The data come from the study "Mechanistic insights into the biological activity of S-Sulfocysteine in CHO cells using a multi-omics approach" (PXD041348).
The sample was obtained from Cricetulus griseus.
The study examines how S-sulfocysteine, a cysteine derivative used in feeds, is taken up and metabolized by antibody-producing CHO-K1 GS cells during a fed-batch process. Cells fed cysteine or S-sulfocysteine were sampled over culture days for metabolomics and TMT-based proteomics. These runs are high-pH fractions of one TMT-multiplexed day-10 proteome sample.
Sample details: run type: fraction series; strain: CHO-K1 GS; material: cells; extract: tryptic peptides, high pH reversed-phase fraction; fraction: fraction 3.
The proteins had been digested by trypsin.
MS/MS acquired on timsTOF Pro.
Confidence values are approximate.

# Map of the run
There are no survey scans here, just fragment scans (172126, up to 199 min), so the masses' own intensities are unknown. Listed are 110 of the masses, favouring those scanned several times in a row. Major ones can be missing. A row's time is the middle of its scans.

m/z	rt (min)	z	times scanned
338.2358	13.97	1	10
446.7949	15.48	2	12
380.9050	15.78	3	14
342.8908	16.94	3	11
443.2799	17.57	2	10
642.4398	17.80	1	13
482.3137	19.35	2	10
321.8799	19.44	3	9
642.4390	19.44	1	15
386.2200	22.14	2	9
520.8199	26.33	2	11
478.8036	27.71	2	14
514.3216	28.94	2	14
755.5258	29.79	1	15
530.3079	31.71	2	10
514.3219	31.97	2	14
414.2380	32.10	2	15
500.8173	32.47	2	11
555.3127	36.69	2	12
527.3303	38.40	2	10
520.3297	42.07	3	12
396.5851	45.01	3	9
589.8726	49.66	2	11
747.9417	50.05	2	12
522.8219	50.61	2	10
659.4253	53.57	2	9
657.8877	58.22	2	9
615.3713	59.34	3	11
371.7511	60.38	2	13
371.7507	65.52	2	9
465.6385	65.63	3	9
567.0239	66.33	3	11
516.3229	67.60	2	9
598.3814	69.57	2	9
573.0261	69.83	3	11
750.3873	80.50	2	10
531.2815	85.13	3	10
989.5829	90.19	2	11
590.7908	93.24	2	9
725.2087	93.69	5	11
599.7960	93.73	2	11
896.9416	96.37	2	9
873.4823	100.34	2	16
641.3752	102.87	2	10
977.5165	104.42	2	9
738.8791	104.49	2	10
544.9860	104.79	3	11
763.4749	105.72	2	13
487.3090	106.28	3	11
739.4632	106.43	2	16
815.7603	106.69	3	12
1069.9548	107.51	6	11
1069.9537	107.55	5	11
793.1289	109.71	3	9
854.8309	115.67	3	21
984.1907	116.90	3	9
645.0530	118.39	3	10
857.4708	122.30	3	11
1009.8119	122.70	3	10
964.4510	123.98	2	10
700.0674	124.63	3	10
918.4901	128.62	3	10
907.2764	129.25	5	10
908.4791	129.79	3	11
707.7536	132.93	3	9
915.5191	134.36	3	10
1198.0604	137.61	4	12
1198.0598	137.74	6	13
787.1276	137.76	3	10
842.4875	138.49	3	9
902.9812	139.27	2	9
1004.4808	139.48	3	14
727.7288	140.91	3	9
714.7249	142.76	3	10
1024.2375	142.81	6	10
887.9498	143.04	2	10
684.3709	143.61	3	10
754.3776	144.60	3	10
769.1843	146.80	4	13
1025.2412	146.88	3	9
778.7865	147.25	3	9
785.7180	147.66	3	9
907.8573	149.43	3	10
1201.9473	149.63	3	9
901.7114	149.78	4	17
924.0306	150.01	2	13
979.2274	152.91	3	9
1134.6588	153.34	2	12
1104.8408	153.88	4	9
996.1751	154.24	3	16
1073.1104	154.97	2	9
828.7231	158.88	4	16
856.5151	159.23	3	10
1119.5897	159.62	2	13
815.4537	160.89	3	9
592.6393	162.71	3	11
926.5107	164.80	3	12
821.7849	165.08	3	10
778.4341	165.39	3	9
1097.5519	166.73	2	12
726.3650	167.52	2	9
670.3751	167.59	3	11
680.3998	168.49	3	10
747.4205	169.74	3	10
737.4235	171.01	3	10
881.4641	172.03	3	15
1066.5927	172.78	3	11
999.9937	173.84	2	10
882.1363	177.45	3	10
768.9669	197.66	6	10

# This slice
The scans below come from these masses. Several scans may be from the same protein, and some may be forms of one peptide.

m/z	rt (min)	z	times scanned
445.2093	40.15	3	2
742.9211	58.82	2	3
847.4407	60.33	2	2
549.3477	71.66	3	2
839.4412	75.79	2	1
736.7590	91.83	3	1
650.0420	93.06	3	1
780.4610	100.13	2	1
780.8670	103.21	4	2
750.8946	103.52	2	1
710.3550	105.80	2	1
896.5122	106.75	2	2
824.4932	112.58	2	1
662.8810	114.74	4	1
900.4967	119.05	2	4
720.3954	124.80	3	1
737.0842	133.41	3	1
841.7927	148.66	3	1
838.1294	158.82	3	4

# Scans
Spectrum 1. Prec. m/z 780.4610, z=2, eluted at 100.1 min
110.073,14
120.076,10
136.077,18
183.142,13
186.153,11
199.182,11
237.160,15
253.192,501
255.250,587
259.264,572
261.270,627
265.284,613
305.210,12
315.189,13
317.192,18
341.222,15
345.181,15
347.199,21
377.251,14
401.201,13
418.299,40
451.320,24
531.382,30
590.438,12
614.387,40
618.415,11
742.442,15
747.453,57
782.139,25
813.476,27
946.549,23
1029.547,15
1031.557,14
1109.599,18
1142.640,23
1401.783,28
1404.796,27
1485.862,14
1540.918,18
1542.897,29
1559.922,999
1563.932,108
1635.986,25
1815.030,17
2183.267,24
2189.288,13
Peptide call: (tmtpro)-LLSEAQYK(tmtpro) [90%]
Protein: U3 small nucleolar RNA-associated protein 6 homolog (Utp6, A0A8C2LBF0)
Ions assigned: {"imm. Y": 136.077, "b1": 418.299, "y1": 451.320, "b2": 531.382, "y2": 614.387, "b3": 618.415, "y3": 742.442, "b4": 747.453, "y4": 813.476, "b6": 946.549, "y6": 1029.547, "b7": 1109.599, "y7": 1142.640, "parent": 1559.922}

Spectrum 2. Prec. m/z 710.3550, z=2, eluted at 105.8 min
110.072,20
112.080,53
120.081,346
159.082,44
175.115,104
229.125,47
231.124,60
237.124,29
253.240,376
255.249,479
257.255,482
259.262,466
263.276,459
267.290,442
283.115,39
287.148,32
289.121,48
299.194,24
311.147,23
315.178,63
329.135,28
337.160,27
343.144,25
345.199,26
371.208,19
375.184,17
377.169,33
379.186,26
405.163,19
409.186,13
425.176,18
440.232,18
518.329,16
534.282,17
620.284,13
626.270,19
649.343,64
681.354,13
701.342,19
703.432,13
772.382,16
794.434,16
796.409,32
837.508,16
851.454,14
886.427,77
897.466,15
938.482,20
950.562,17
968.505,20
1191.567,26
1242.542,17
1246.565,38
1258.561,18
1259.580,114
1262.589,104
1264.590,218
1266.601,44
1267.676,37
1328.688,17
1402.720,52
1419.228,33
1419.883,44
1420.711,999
Peptide call: (tmtpro)-NDFLGSFC(cam)R [90%]
Protein: Sphingomyelin phosphodiesterase 4 (Smpd4, A0A8C2QLT4)
Ions assigned: {"imm. F": 120.081, "b2": 534.282, "y5": 626.270, "b3": 681.354, "parent-H2O²⁺": 701.342, "b4": 794.434, "b5": 851.454, "y7": 886.427, "b6": 938.482}

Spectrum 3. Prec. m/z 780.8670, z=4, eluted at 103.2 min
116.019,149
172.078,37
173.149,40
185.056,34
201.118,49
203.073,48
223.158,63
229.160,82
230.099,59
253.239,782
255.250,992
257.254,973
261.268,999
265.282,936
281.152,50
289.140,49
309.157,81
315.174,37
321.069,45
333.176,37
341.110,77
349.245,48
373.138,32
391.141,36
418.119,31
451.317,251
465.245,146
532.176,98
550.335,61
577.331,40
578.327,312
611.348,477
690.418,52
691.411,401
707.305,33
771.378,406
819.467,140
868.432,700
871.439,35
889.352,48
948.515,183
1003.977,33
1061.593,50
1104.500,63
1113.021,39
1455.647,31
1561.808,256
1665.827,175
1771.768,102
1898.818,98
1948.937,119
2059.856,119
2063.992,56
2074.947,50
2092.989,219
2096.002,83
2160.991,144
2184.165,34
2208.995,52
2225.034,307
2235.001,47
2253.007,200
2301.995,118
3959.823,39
Peptide call: (tmtpro)-C(cam)LIQELC(cam)QC(cam)RPGEGSC(cam)PC(cam)C(cam)K(tmtpro) [99%]
Protein: Twisted gastrulation BMP signaling modulator 1 (Twsg1, G3HZ28)
Ions assigned: {"C(cam)PC(cam) internal": 418.119, "y1": 451.317, "b1": 465.245, "a2": 550.335, "b2": 578.327, "y2": 611.348, "b3": 691.411, "y3": 771.378, "b4": 819.467, "y4": 868.432, "b5": 948.515, "b6": 1061.593, "y10": 1455.647, "b10": 1665.827, "y12": 1771.768, "b13": 1948.937, "y14": 2059.856, "b15-H2O": 2074.947, "b15": 2092.989, "a16": 2225.034, "b16-H2O": 2235.001, "b16": 2253.007, "y16": 2301.995}

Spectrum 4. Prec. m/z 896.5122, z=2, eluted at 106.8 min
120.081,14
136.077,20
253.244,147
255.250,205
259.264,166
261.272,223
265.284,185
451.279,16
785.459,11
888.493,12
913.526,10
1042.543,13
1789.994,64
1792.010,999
Peptide call: (tmtpro)-FVAYQEAVEK(tmtpro) [90%]
Protein: HEAT repeat-containing protein 3 (Heatr3, A0A8C2N3W2)
Ions assigned: {"imm. F": 120.081, "imm. Y": 136.077, "b4": 785.459, "b5": 913.526, "b6": 1042.543, "parent": 1792.010}

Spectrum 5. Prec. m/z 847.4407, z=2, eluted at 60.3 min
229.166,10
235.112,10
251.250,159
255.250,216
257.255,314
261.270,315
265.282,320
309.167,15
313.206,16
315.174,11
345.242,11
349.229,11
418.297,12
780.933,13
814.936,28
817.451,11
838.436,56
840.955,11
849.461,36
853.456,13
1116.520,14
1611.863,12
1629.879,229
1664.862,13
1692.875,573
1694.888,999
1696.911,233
Peptide call: (tmtpro)-ISC(cam)ESM(ox)GASK(tmtpro) [60%]
Protein: Twisted gastrulation BMP signaling modulator 1 (Twsg1, G3HZ28), if the peptide is right
Ions assigned: {"b1": 418.297, "parent-H2O²⁺": 838.436}

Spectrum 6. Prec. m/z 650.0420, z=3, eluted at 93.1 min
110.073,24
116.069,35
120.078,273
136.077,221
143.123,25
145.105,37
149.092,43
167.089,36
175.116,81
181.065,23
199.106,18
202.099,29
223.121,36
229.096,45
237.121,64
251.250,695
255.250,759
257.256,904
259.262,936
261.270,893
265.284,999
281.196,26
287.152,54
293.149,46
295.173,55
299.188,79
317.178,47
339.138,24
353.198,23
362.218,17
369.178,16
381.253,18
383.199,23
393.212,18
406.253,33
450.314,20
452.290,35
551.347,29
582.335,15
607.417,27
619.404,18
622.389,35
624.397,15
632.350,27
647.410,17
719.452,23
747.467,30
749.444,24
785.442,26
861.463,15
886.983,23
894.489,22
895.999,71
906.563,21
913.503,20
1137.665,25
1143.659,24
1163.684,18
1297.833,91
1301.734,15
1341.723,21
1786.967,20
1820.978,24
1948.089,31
Peptide call: (tmtpro)-FVAYQEAVEK(tmtpro)R [90%]
Protein: HEAT repeat-containing protein 3 (Heatr3, A0A8C2N3W2)
Ions assigned: {"imm. F": 120.078, "imm. Y": 136.077, "y1": 175.116, "b1": 452.290, "b2": 551.347, "y7²⁺": 582.335, "y2": 607.417, "b3": 622.389, "b4": 785.442, "y5": 906.563, "b5": 913.503, "y7": 1163.684, "b9": 1341.723}

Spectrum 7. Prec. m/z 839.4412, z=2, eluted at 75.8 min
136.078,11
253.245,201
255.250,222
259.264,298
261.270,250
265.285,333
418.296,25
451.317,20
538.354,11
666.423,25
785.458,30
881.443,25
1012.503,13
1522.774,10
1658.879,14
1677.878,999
Peptide call: (tmtpro)-ISC(cam)ESMGASK(tmtpro) [90%]
Protein: Twisted gastrulation BMP signaling modulator 1 (Twsg1, G3HZ28)
Ions assigned: {"b1": 418.296, "y1": 451.317, "y2": 538.354, "y4": 666.423, "b5": 881.443, "parent": 1677.878}

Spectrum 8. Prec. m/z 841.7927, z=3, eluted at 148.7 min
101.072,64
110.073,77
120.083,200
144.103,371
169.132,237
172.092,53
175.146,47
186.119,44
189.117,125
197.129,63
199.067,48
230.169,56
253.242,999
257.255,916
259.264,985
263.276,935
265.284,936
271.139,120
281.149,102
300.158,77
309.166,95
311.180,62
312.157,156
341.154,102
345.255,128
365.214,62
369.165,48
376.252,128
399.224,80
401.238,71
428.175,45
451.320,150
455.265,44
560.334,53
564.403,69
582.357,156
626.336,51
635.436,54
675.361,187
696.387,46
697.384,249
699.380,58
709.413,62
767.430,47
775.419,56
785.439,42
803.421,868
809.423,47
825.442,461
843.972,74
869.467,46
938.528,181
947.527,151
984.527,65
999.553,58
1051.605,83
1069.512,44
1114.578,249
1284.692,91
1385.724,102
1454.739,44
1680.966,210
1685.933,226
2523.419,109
Peptide call: (tmtpro)-APSDQPVDIGTSLIQDMK(tmtpro) [99%]
Protein: Leucine-zipper-like transcriptional regulator 1 (H671_4g11929, A0A061I8P0)
Ions assigned: {"imm. Q": 101.072, "PVD internal": 312.157, "b1": 376.252, "PSDQ internal": 428.175, "y1": 451.320, "b3": 560.334, "y2": 582.357, "b4": 675.361, "y10-H2O²⁺": 696.387, "y3": 697.384, "b5": 803.421, "y4": 825.442, "y5": 938.528, "b7": 999.553, "y6": 1051.605, "b8": 1114.578, "b10": 1284.692, "b11": 1385.724, "b12-H2O": 1454.739}

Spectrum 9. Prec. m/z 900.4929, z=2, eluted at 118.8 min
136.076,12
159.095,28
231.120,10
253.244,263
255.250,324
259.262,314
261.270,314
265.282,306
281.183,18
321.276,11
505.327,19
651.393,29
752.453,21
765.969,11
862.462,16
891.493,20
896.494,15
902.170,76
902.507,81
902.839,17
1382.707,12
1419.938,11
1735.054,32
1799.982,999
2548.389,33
Peptide call: (tmtpro)-LSPEMWTAEK(tmtpro) [90%]
Protein: NADH dehydrogenase [ubiquinone] 1 alpha subcomplex assembly factor 4 (Ndufaf4, A0A3L7I490)
Ions assigned: {"b2": 505.327, "y3": 651.393, "y4": 752.453, "b5": 862.462, "parent-H2O²⁺": 891.493, "y9": 1382.707, "parent": 1799.982}

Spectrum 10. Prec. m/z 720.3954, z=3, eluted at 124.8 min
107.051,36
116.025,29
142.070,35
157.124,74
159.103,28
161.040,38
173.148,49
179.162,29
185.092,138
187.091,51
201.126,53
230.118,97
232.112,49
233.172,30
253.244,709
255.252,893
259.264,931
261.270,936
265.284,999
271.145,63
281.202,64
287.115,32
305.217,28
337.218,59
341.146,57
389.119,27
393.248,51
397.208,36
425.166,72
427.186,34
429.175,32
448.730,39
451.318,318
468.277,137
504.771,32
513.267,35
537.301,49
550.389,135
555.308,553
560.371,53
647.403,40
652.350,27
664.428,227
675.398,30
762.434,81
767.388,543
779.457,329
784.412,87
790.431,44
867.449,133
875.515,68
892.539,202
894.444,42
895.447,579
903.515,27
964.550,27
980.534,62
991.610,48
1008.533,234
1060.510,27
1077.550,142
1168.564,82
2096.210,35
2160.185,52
Peptide call: (tmtpro)-YSPDQLC(cam)VLDNVK(tmtpro) [99%]
Protein: HEAT repeat-containing protein 3 (Heatr3, A0A8C2N3W2)
Ions assigned: {"PDQ internal": 341.146, "y1": 451.318, "b1": 468.277, "b2-H2O": 537.301, "y2": 550.389, "b2": 555.308, "y3-NH3": 647.403, "y3": 664.428, "y4-NH3": 762.434, "b4": 767.388, "y4": 779.457, "a5": 867.449, "y5-NH3": 875.515, "y5": 892.539, "b5": 895.447, "a6": 980.534, "y6": 991.610, "b6": 1008.533, "b7": 1168.564}

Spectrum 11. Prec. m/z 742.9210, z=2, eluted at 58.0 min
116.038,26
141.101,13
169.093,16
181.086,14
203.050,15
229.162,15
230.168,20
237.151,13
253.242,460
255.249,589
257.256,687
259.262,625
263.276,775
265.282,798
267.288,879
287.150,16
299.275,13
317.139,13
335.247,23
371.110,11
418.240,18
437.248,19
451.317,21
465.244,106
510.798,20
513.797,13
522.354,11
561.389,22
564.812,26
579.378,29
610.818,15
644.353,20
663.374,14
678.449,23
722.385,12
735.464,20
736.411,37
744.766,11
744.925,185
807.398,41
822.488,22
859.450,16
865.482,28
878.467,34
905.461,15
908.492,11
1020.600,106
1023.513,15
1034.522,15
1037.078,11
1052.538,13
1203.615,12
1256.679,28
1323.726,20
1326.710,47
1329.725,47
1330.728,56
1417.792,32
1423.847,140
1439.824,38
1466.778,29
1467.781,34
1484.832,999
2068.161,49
Peptide call: (tmtpro)-C(cam)PTSGVQK(tmtpro) [90%]
Protein: Ubiquitin carboxyl-terminal hydrolase 8 (Usp8, G3H049)
Ions assigned: {"a1": 437.248, "y1": 451.317, "b1": 465.244, "y7²⁺": 510.798, "y2": 579.378, "y3": 678.449, "y4": 735.464, "b5": 807.398, "y5": 822.488, "y7": 1020.600, "b7": 1034.522, "parent": 1484.832}

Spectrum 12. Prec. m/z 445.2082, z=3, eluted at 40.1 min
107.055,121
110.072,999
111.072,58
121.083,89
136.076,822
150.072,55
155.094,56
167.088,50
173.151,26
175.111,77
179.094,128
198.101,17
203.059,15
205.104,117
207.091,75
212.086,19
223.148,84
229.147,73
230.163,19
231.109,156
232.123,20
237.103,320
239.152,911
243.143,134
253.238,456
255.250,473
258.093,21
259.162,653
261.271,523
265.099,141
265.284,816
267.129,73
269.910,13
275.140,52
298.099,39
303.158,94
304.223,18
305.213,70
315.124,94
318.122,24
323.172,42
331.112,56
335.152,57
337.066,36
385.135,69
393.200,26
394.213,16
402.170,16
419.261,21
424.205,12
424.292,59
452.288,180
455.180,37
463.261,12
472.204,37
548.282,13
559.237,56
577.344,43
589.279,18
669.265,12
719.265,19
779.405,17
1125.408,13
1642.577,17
Peptide call: (tmtpro)-FYC(cam)SHC(cam)R [98%]
Protein: Ubiquitin carboxyl-terminal hydrolase 8 (Usp8, G3H049)
Ions assigned: {"imm. H": 110.072, "imm. Y": 136.076, "cleaved tag": 305.213, "y2-NH3": 318.122, "y2": 335.152, "a1": 424.292, "b1": 452.288, "y3-NH3": 455.180, "y3": 472.204, "y4": 559.237, "y5": 719.265}

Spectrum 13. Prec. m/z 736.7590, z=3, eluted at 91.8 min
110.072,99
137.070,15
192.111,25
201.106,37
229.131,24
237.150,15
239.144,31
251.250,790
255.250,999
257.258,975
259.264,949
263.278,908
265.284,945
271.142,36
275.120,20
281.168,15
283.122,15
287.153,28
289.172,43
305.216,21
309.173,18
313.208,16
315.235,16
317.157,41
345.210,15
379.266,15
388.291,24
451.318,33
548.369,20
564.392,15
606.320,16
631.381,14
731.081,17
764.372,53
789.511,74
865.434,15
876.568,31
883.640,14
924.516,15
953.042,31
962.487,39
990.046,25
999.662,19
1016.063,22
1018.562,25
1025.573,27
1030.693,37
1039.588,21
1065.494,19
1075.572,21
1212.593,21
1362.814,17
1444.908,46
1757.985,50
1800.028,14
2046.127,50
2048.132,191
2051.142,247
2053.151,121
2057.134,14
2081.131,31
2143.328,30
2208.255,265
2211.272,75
Peptide call: (tmtpro)-SQEDTEAIFK(tmtpro)K(tmtpro) [90%]
Protein: U3 small nucleolar RNA-associated protein 6 homolog (Utp6, A0A8C2LBF0)
Ions assigned: {"cleaved tag": 305.216, "y1": 451.318, "parent-NH3³⁺": 731.081, "b4": 764.372, "b5": 865.434, "y3": 1030.693, "b7": 1065.494, "y7": 1444.908, "b10": 1757.985, "y10-NH3": 1800.028}

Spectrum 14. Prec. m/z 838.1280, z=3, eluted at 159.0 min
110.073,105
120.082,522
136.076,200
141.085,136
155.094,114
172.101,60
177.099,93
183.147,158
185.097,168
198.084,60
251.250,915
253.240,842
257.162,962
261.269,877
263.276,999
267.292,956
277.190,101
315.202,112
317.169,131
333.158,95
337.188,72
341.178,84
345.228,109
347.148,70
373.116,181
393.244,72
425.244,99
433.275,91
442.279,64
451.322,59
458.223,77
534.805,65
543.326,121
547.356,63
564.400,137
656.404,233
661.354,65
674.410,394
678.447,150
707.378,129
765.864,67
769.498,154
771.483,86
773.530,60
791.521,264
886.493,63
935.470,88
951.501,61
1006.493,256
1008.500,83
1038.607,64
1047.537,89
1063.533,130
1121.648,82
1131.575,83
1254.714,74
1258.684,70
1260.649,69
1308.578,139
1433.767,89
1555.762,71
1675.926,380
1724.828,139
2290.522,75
Peptide call: (tmtpro)-QQLPDC(cam)IVGEEGLILTPLGR [90%]
Protein: Sphingomyelin phosphodiesterase 4 (Smpd4, A0A8C2QLT4)
Ions assigned: {"y3": 345.228, "b1": 433.275, "y4": 442.279, "y5": 543.326, "y6": 656.404, "b3": 674.410, "y7": 769.498, "b4": 771.483, "b5": 886.493, "y12": 1254.714, "b8": 1258.684, "b11-H2O": 1555.762}

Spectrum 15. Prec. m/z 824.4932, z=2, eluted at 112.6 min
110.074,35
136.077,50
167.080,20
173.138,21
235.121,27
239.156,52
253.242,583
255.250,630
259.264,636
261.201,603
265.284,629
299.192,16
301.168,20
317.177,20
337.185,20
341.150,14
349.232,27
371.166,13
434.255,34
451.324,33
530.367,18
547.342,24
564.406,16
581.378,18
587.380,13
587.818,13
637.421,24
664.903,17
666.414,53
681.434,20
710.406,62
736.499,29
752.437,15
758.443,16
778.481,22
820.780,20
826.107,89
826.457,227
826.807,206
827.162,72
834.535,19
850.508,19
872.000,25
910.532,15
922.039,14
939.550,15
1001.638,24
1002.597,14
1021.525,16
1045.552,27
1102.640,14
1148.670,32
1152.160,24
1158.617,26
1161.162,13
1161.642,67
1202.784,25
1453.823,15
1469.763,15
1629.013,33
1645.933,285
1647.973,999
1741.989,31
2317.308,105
Peptide call: (tmtpro)-ELYLSSSLK(tmtpro) [90%]
Protein: Ubiquitin carboxyl-terminal hydrolase 8 (Usp8, G3H049)
Ions assigned: {"imm. Y": 136.077, "b1": 434.255, "y1": 451.324, "b2": 547.342, "y2": 564.406, "b3": 710.406, "b5": 910.532}

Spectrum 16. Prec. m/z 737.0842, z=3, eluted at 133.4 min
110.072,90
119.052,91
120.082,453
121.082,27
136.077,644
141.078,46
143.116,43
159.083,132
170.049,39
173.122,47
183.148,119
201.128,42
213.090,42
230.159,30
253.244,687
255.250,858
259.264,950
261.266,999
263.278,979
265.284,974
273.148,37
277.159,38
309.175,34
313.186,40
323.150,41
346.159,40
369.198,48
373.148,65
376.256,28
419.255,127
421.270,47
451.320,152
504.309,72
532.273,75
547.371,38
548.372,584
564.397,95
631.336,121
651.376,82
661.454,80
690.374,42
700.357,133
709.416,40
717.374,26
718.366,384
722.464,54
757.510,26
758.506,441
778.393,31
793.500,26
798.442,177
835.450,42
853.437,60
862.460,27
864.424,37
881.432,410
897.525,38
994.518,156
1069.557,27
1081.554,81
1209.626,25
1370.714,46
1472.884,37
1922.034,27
Peptide call: (tmtpro)-NPDSYLSAGEIPLPK(tmtpro) [99%]
Protein: Protein GPR107 isoform X4 (Gpr107, A0A9J7H019)
Ions assigned: {"imm. Y": 136.077, "b1": 419.255, "y1": 451.320, "y2": 548.372, "b3": 631.336, "y3": 661.454, "a4": 690.374, "b4-H2O": 700.357, "b4": 718.366, "y4": 758.506, "a5": 853.437, "b5": 881.432, "b6": 994.518, "b7": 1081.554, "b9": 1209.626}

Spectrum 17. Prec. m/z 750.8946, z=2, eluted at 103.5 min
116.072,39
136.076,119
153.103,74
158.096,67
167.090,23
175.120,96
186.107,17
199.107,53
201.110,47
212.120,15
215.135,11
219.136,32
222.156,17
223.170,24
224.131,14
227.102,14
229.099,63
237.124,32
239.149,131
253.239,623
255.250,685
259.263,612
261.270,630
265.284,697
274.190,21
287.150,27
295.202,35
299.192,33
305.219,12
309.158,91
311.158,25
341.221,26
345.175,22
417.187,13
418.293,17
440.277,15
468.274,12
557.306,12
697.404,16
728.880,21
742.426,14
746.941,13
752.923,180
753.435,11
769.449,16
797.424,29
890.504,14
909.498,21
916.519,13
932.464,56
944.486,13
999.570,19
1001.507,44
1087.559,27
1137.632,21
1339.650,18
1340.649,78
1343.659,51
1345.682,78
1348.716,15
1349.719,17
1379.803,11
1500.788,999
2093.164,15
Peptide call: (tmtpro)-YTPMFGPEVR [90%]
Protein: Sphingomyelin phosphodiesterase 4 (Smpd4, A0A8C2QLT4)
Ions assigned: {"imm. Y": 136.076, "y1": 175.120, "y2": 274.190, "a1": 440.277, "b1": 468.274, "y5": 557.306, "b4": 797.424, "y8": 932.464, "b5": 944.486, "b6": 1001.507, "parent": 1500.788}

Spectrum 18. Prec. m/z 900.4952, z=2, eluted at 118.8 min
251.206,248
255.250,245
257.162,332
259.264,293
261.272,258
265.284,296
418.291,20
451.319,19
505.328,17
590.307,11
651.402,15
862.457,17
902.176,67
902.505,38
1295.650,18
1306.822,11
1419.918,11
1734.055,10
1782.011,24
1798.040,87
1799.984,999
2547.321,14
The same precursor as scan 9 and at about the same time. The peaks in common include scan 9's b2, b5 and y3.
Peptide call: (tmtpro)-LSPEMWTAEK(tmtpro) [90%]
Protein: NADH dehydrogenase [ubiquinone] 1 alpha subcomplex assembly factor 4 (Ndufaf4, A0A3L7I490)
Ions assigned: {"b1": 418.291, "y1": 451.319, "b2": 505.328, "y3": 651.402, "b5": 862.457, "y8": 1295.650, "parent": 1799.984}

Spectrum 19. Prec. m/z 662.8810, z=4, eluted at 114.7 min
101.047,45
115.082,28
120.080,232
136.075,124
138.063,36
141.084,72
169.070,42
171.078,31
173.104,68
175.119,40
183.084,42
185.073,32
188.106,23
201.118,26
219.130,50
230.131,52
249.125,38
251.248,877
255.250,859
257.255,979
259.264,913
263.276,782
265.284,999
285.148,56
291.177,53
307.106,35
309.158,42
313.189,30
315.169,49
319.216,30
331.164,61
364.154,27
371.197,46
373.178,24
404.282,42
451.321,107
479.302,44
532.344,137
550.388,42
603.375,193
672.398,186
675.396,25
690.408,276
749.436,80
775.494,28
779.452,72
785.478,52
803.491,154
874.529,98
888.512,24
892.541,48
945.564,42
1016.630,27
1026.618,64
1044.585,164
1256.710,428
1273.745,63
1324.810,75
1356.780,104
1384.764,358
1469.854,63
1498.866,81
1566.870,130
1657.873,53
Against scan 10, this peptide measures about 489.33 Da heavier. Shared peaks include scan 10's y1, y2, y4 and y5. Moved by the same mass: scan 10's b4 to 1256.710 (b6 here), b5 to 1384.764 (b7 here), b7 to 1657.873 (b9 here).
Peptide call: (tmtpro)-GK(tmtpro)YSPDQLC(cam)VLDNVK(tmtpro) [99%]
Protein: HEAT repeat-containing protein 3 (Heatr3, A0A8C2N3W2)
Ions assigned: {"imm. Y": 136.075, "y1": 451.321, "b3²⁺": 479.302, "y2": 550.388, "b8²⁺": 749.436, "y4": 779.452, "y5-H2O": 874.529, "y5": 892.541, "b4-H2O": 1026.618, "b6": 1256.710, "a7": 1356.780, "b7": 1384.764, "b9": 1657.873}

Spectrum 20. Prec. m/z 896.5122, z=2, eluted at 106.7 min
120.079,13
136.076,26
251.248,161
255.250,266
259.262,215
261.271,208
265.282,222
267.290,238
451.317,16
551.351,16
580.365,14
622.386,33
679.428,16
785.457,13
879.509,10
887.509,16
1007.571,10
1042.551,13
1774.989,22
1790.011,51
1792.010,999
Relative to scan 6, the neutral mass is about 156.09 Da lighter. Shared peaks include that scan's b2, b3 and b4. Moved by the same mass: scan 6's y2 to 451.317 (y1 here), y7 to 1007.571 (y6 here).
Peptide call: (tmtpro)-FVAYQEAVEK(tmtpro) [90%]
Protein: HEAT repeat-containing protein 3 (Heatr3, A0A8C2N3W2)
Ions assigned: {"imm. F": 120.079, "imm. Y": 136.076, "y1": 451.317, "b2": 551.351, "y2": 580.365, "b3": 622.386, "y3": 679.428, "b4": 785.457, "y5": 879.509, "parent-H2O²⁺": 887.509, "y6": 1007.571, "b6": 1042.551, "parent": 1792.010}

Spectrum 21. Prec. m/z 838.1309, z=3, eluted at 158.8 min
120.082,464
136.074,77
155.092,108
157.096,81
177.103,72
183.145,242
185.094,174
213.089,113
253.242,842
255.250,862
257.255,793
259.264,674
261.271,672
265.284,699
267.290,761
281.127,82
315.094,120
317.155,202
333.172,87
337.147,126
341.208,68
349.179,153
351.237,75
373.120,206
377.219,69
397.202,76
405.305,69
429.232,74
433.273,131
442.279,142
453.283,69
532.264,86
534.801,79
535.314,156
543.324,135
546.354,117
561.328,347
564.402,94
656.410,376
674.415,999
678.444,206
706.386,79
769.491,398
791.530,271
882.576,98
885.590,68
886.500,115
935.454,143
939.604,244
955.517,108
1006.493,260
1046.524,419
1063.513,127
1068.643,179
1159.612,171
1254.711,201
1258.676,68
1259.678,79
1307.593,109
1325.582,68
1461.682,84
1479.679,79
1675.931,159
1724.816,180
The same precursor as scan 14 and at about the same time. Recurring here: scan 14's b3, b5, b8, y4, y5, y6, y7 and y12.
Peptide call: (tmtpro)-QQLPDC(cam)IVGEEGLILTPLGR [99%]
Protein: Sphingomyelin phosphodiesterase 4 (Smpd4, A0A8C2QLT4)
Ions assigned: {"PDC(cam) internal": 373.120, "b1": 433.273, "y4": 442.279, "y5": 543.324, "b2": 561.328, "y6": 656.410, "b3": 674.415, "y7": 769.491, "y8": 882.576, "b5": 886.500, "y9": 939.604, "b6": 1046.524, "y10": 1068.643, "b7": 1159.612, "y12": 1254.711, "b8": 1258.676, "b8+i": 1259.678}

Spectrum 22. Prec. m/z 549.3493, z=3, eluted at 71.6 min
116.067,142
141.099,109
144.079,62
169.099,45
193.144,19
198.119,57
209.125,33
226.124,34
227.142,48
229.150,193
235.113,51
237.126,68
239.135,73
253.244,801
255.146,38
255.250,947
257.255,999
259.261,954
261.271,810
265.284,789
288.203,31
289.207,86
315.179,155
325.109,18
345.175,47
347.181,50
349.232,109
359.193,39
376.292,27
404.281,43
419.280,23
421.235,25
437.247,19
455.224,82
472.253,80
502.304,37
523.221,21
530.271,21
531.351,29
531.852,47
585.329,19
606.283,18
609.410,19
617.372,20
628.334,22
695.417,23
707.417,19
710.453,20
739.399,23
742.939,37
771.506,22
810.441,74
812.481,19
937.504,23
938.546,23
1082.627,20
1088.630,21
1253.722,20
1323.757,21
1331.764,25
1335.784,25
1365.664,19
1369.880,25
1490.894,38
Peptide call: (tmtpro)-VK(tmtpro)PQIPAER [90%]
Protein: Ubiquitin carboxyl-terminal hydrolase 8 (Usp8, G3H049)
Ions assigned: {"a1": 376.292, "b1": 404.281, "y4-NH3": 455.224, "y4": 472.253, "b4²⁺": 531.351, "y5": 585.329, "y7": 810.441}

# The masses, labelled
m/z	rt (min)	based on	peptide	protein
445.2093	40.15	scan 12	(tmtpro)-FYC(cam)SHC(cam)R	Usp8
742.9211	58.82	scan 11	(tmtpro)-C(cam)PTSGVQK(tmtpro)	Usp8
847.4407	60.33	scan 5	(tmtpro)-ISC(cam)ESM(ox)GASK(tmtpro) (uncertain)	Twsg1, if the peptide is right
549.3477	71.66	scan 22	(tmtpro)-VK(tmtpro)PQIPAER	Usp8
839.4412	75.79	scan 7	(tmtpro)-ISC(cam)ESMGASK(tmtpro)	Twsg1
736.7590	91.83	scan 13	(tmtpro)-SQEDTEAIFK(tmtpro)K(tmtpro)	Utp6
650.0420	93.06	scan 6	(tmtpro)-FVAYQEAVEK(tmtpro)R	Heatr3
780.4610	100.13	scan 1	(tmtpro)-LLSEAQYK(tmtpro)	Utp6
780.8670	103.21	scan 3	(tmtpro)-C(cam)LIQELC(cam)QC(cam)RPGEGSC(cam)PC(cam)C(cam)K(tmtpro)	Twsg1
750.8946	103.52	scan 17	(tmtpro)-YTPMFGPEVR	Smpd4
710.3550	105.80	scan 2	(tmtpro)-NDFLGSFC(cam)R	Smpd4
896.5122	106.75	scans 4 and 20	(tmtpro)-FVAYQEAVEK(tmtpro)	Heatr3
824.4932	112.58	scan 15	(tmtpro)-ELYLSSSLK(tmtpro)	Usp8
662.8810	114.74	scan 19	(tmtpro)-GK(tmtpro)YSPDQLC(cam)VLDNVK(tmtpro)	Heatr3
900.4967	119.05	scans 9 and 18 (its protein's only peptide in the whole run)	(tmtpro)-LSPEMWTAEK(tmtpro)	Ndufaf4 (rests on one peptide)
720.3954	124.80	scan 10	(tmtpro)-YSPDQLC(cam)VLDNVK(tmtpro)	Heatr3
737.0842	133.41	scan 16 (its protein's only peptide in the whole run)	(tmtpro)-NPDSYLSAGEIPLPK(tmtpro)	Gpr107 (rests on one peptide)
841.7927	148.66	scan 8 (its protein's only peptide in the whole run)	(tmtpro)-APSDQPVDIGTSLIQDMK(tmtpro)	Leucine-zipper-like transcriptional regulator 1 (A0A061I8P0) (rests on one peptide)
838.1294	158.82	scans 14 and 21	(tmtpro)-QQLPDC(cam)IVGEEGLILTPLGR	Smpd4

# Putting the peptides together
- Scans 1 and 13: 2 peptides of U3 small nucleolar RNA-associated protein 6 homolog (Utp6, A0A8C2LBF0). These scans cover residues 367-374 and 454-464 of its 597 residues.
- Scans 2, 14, 17 and 21: 3 peptides of Sphingomyelin phosphodiesterase 4 (Smpd4, A0A8C2QLT4). These scans cover residues 579-588, 691-710 and 767-775 of its 864 residues.
- Scans 3 and 7: 2 peptides of Twisted gastrulation BMP signaling modulator 1 (Twsg1, G3HZ28). These scans cover residues 37-56 and 182-191 of its 222 residues. Scan 5 may belong here too.
- Scans 4, 6, 10, 19 and 20: 4 peptides of HEAT repeat-containing protein 3 (Heatr3, A0A8C2N3W2). These scans cover residues 647-661 and 667-677 of its 680 residues.
- Scans 11, 12, 15 and 22: 4 peptides of Ubiquitin carboxyl-terminal hydrolase 8 (Usp8, G3H049). These scans cover residues 10-18, 566-573, 659-667 and 940-946 of its 1075 residues.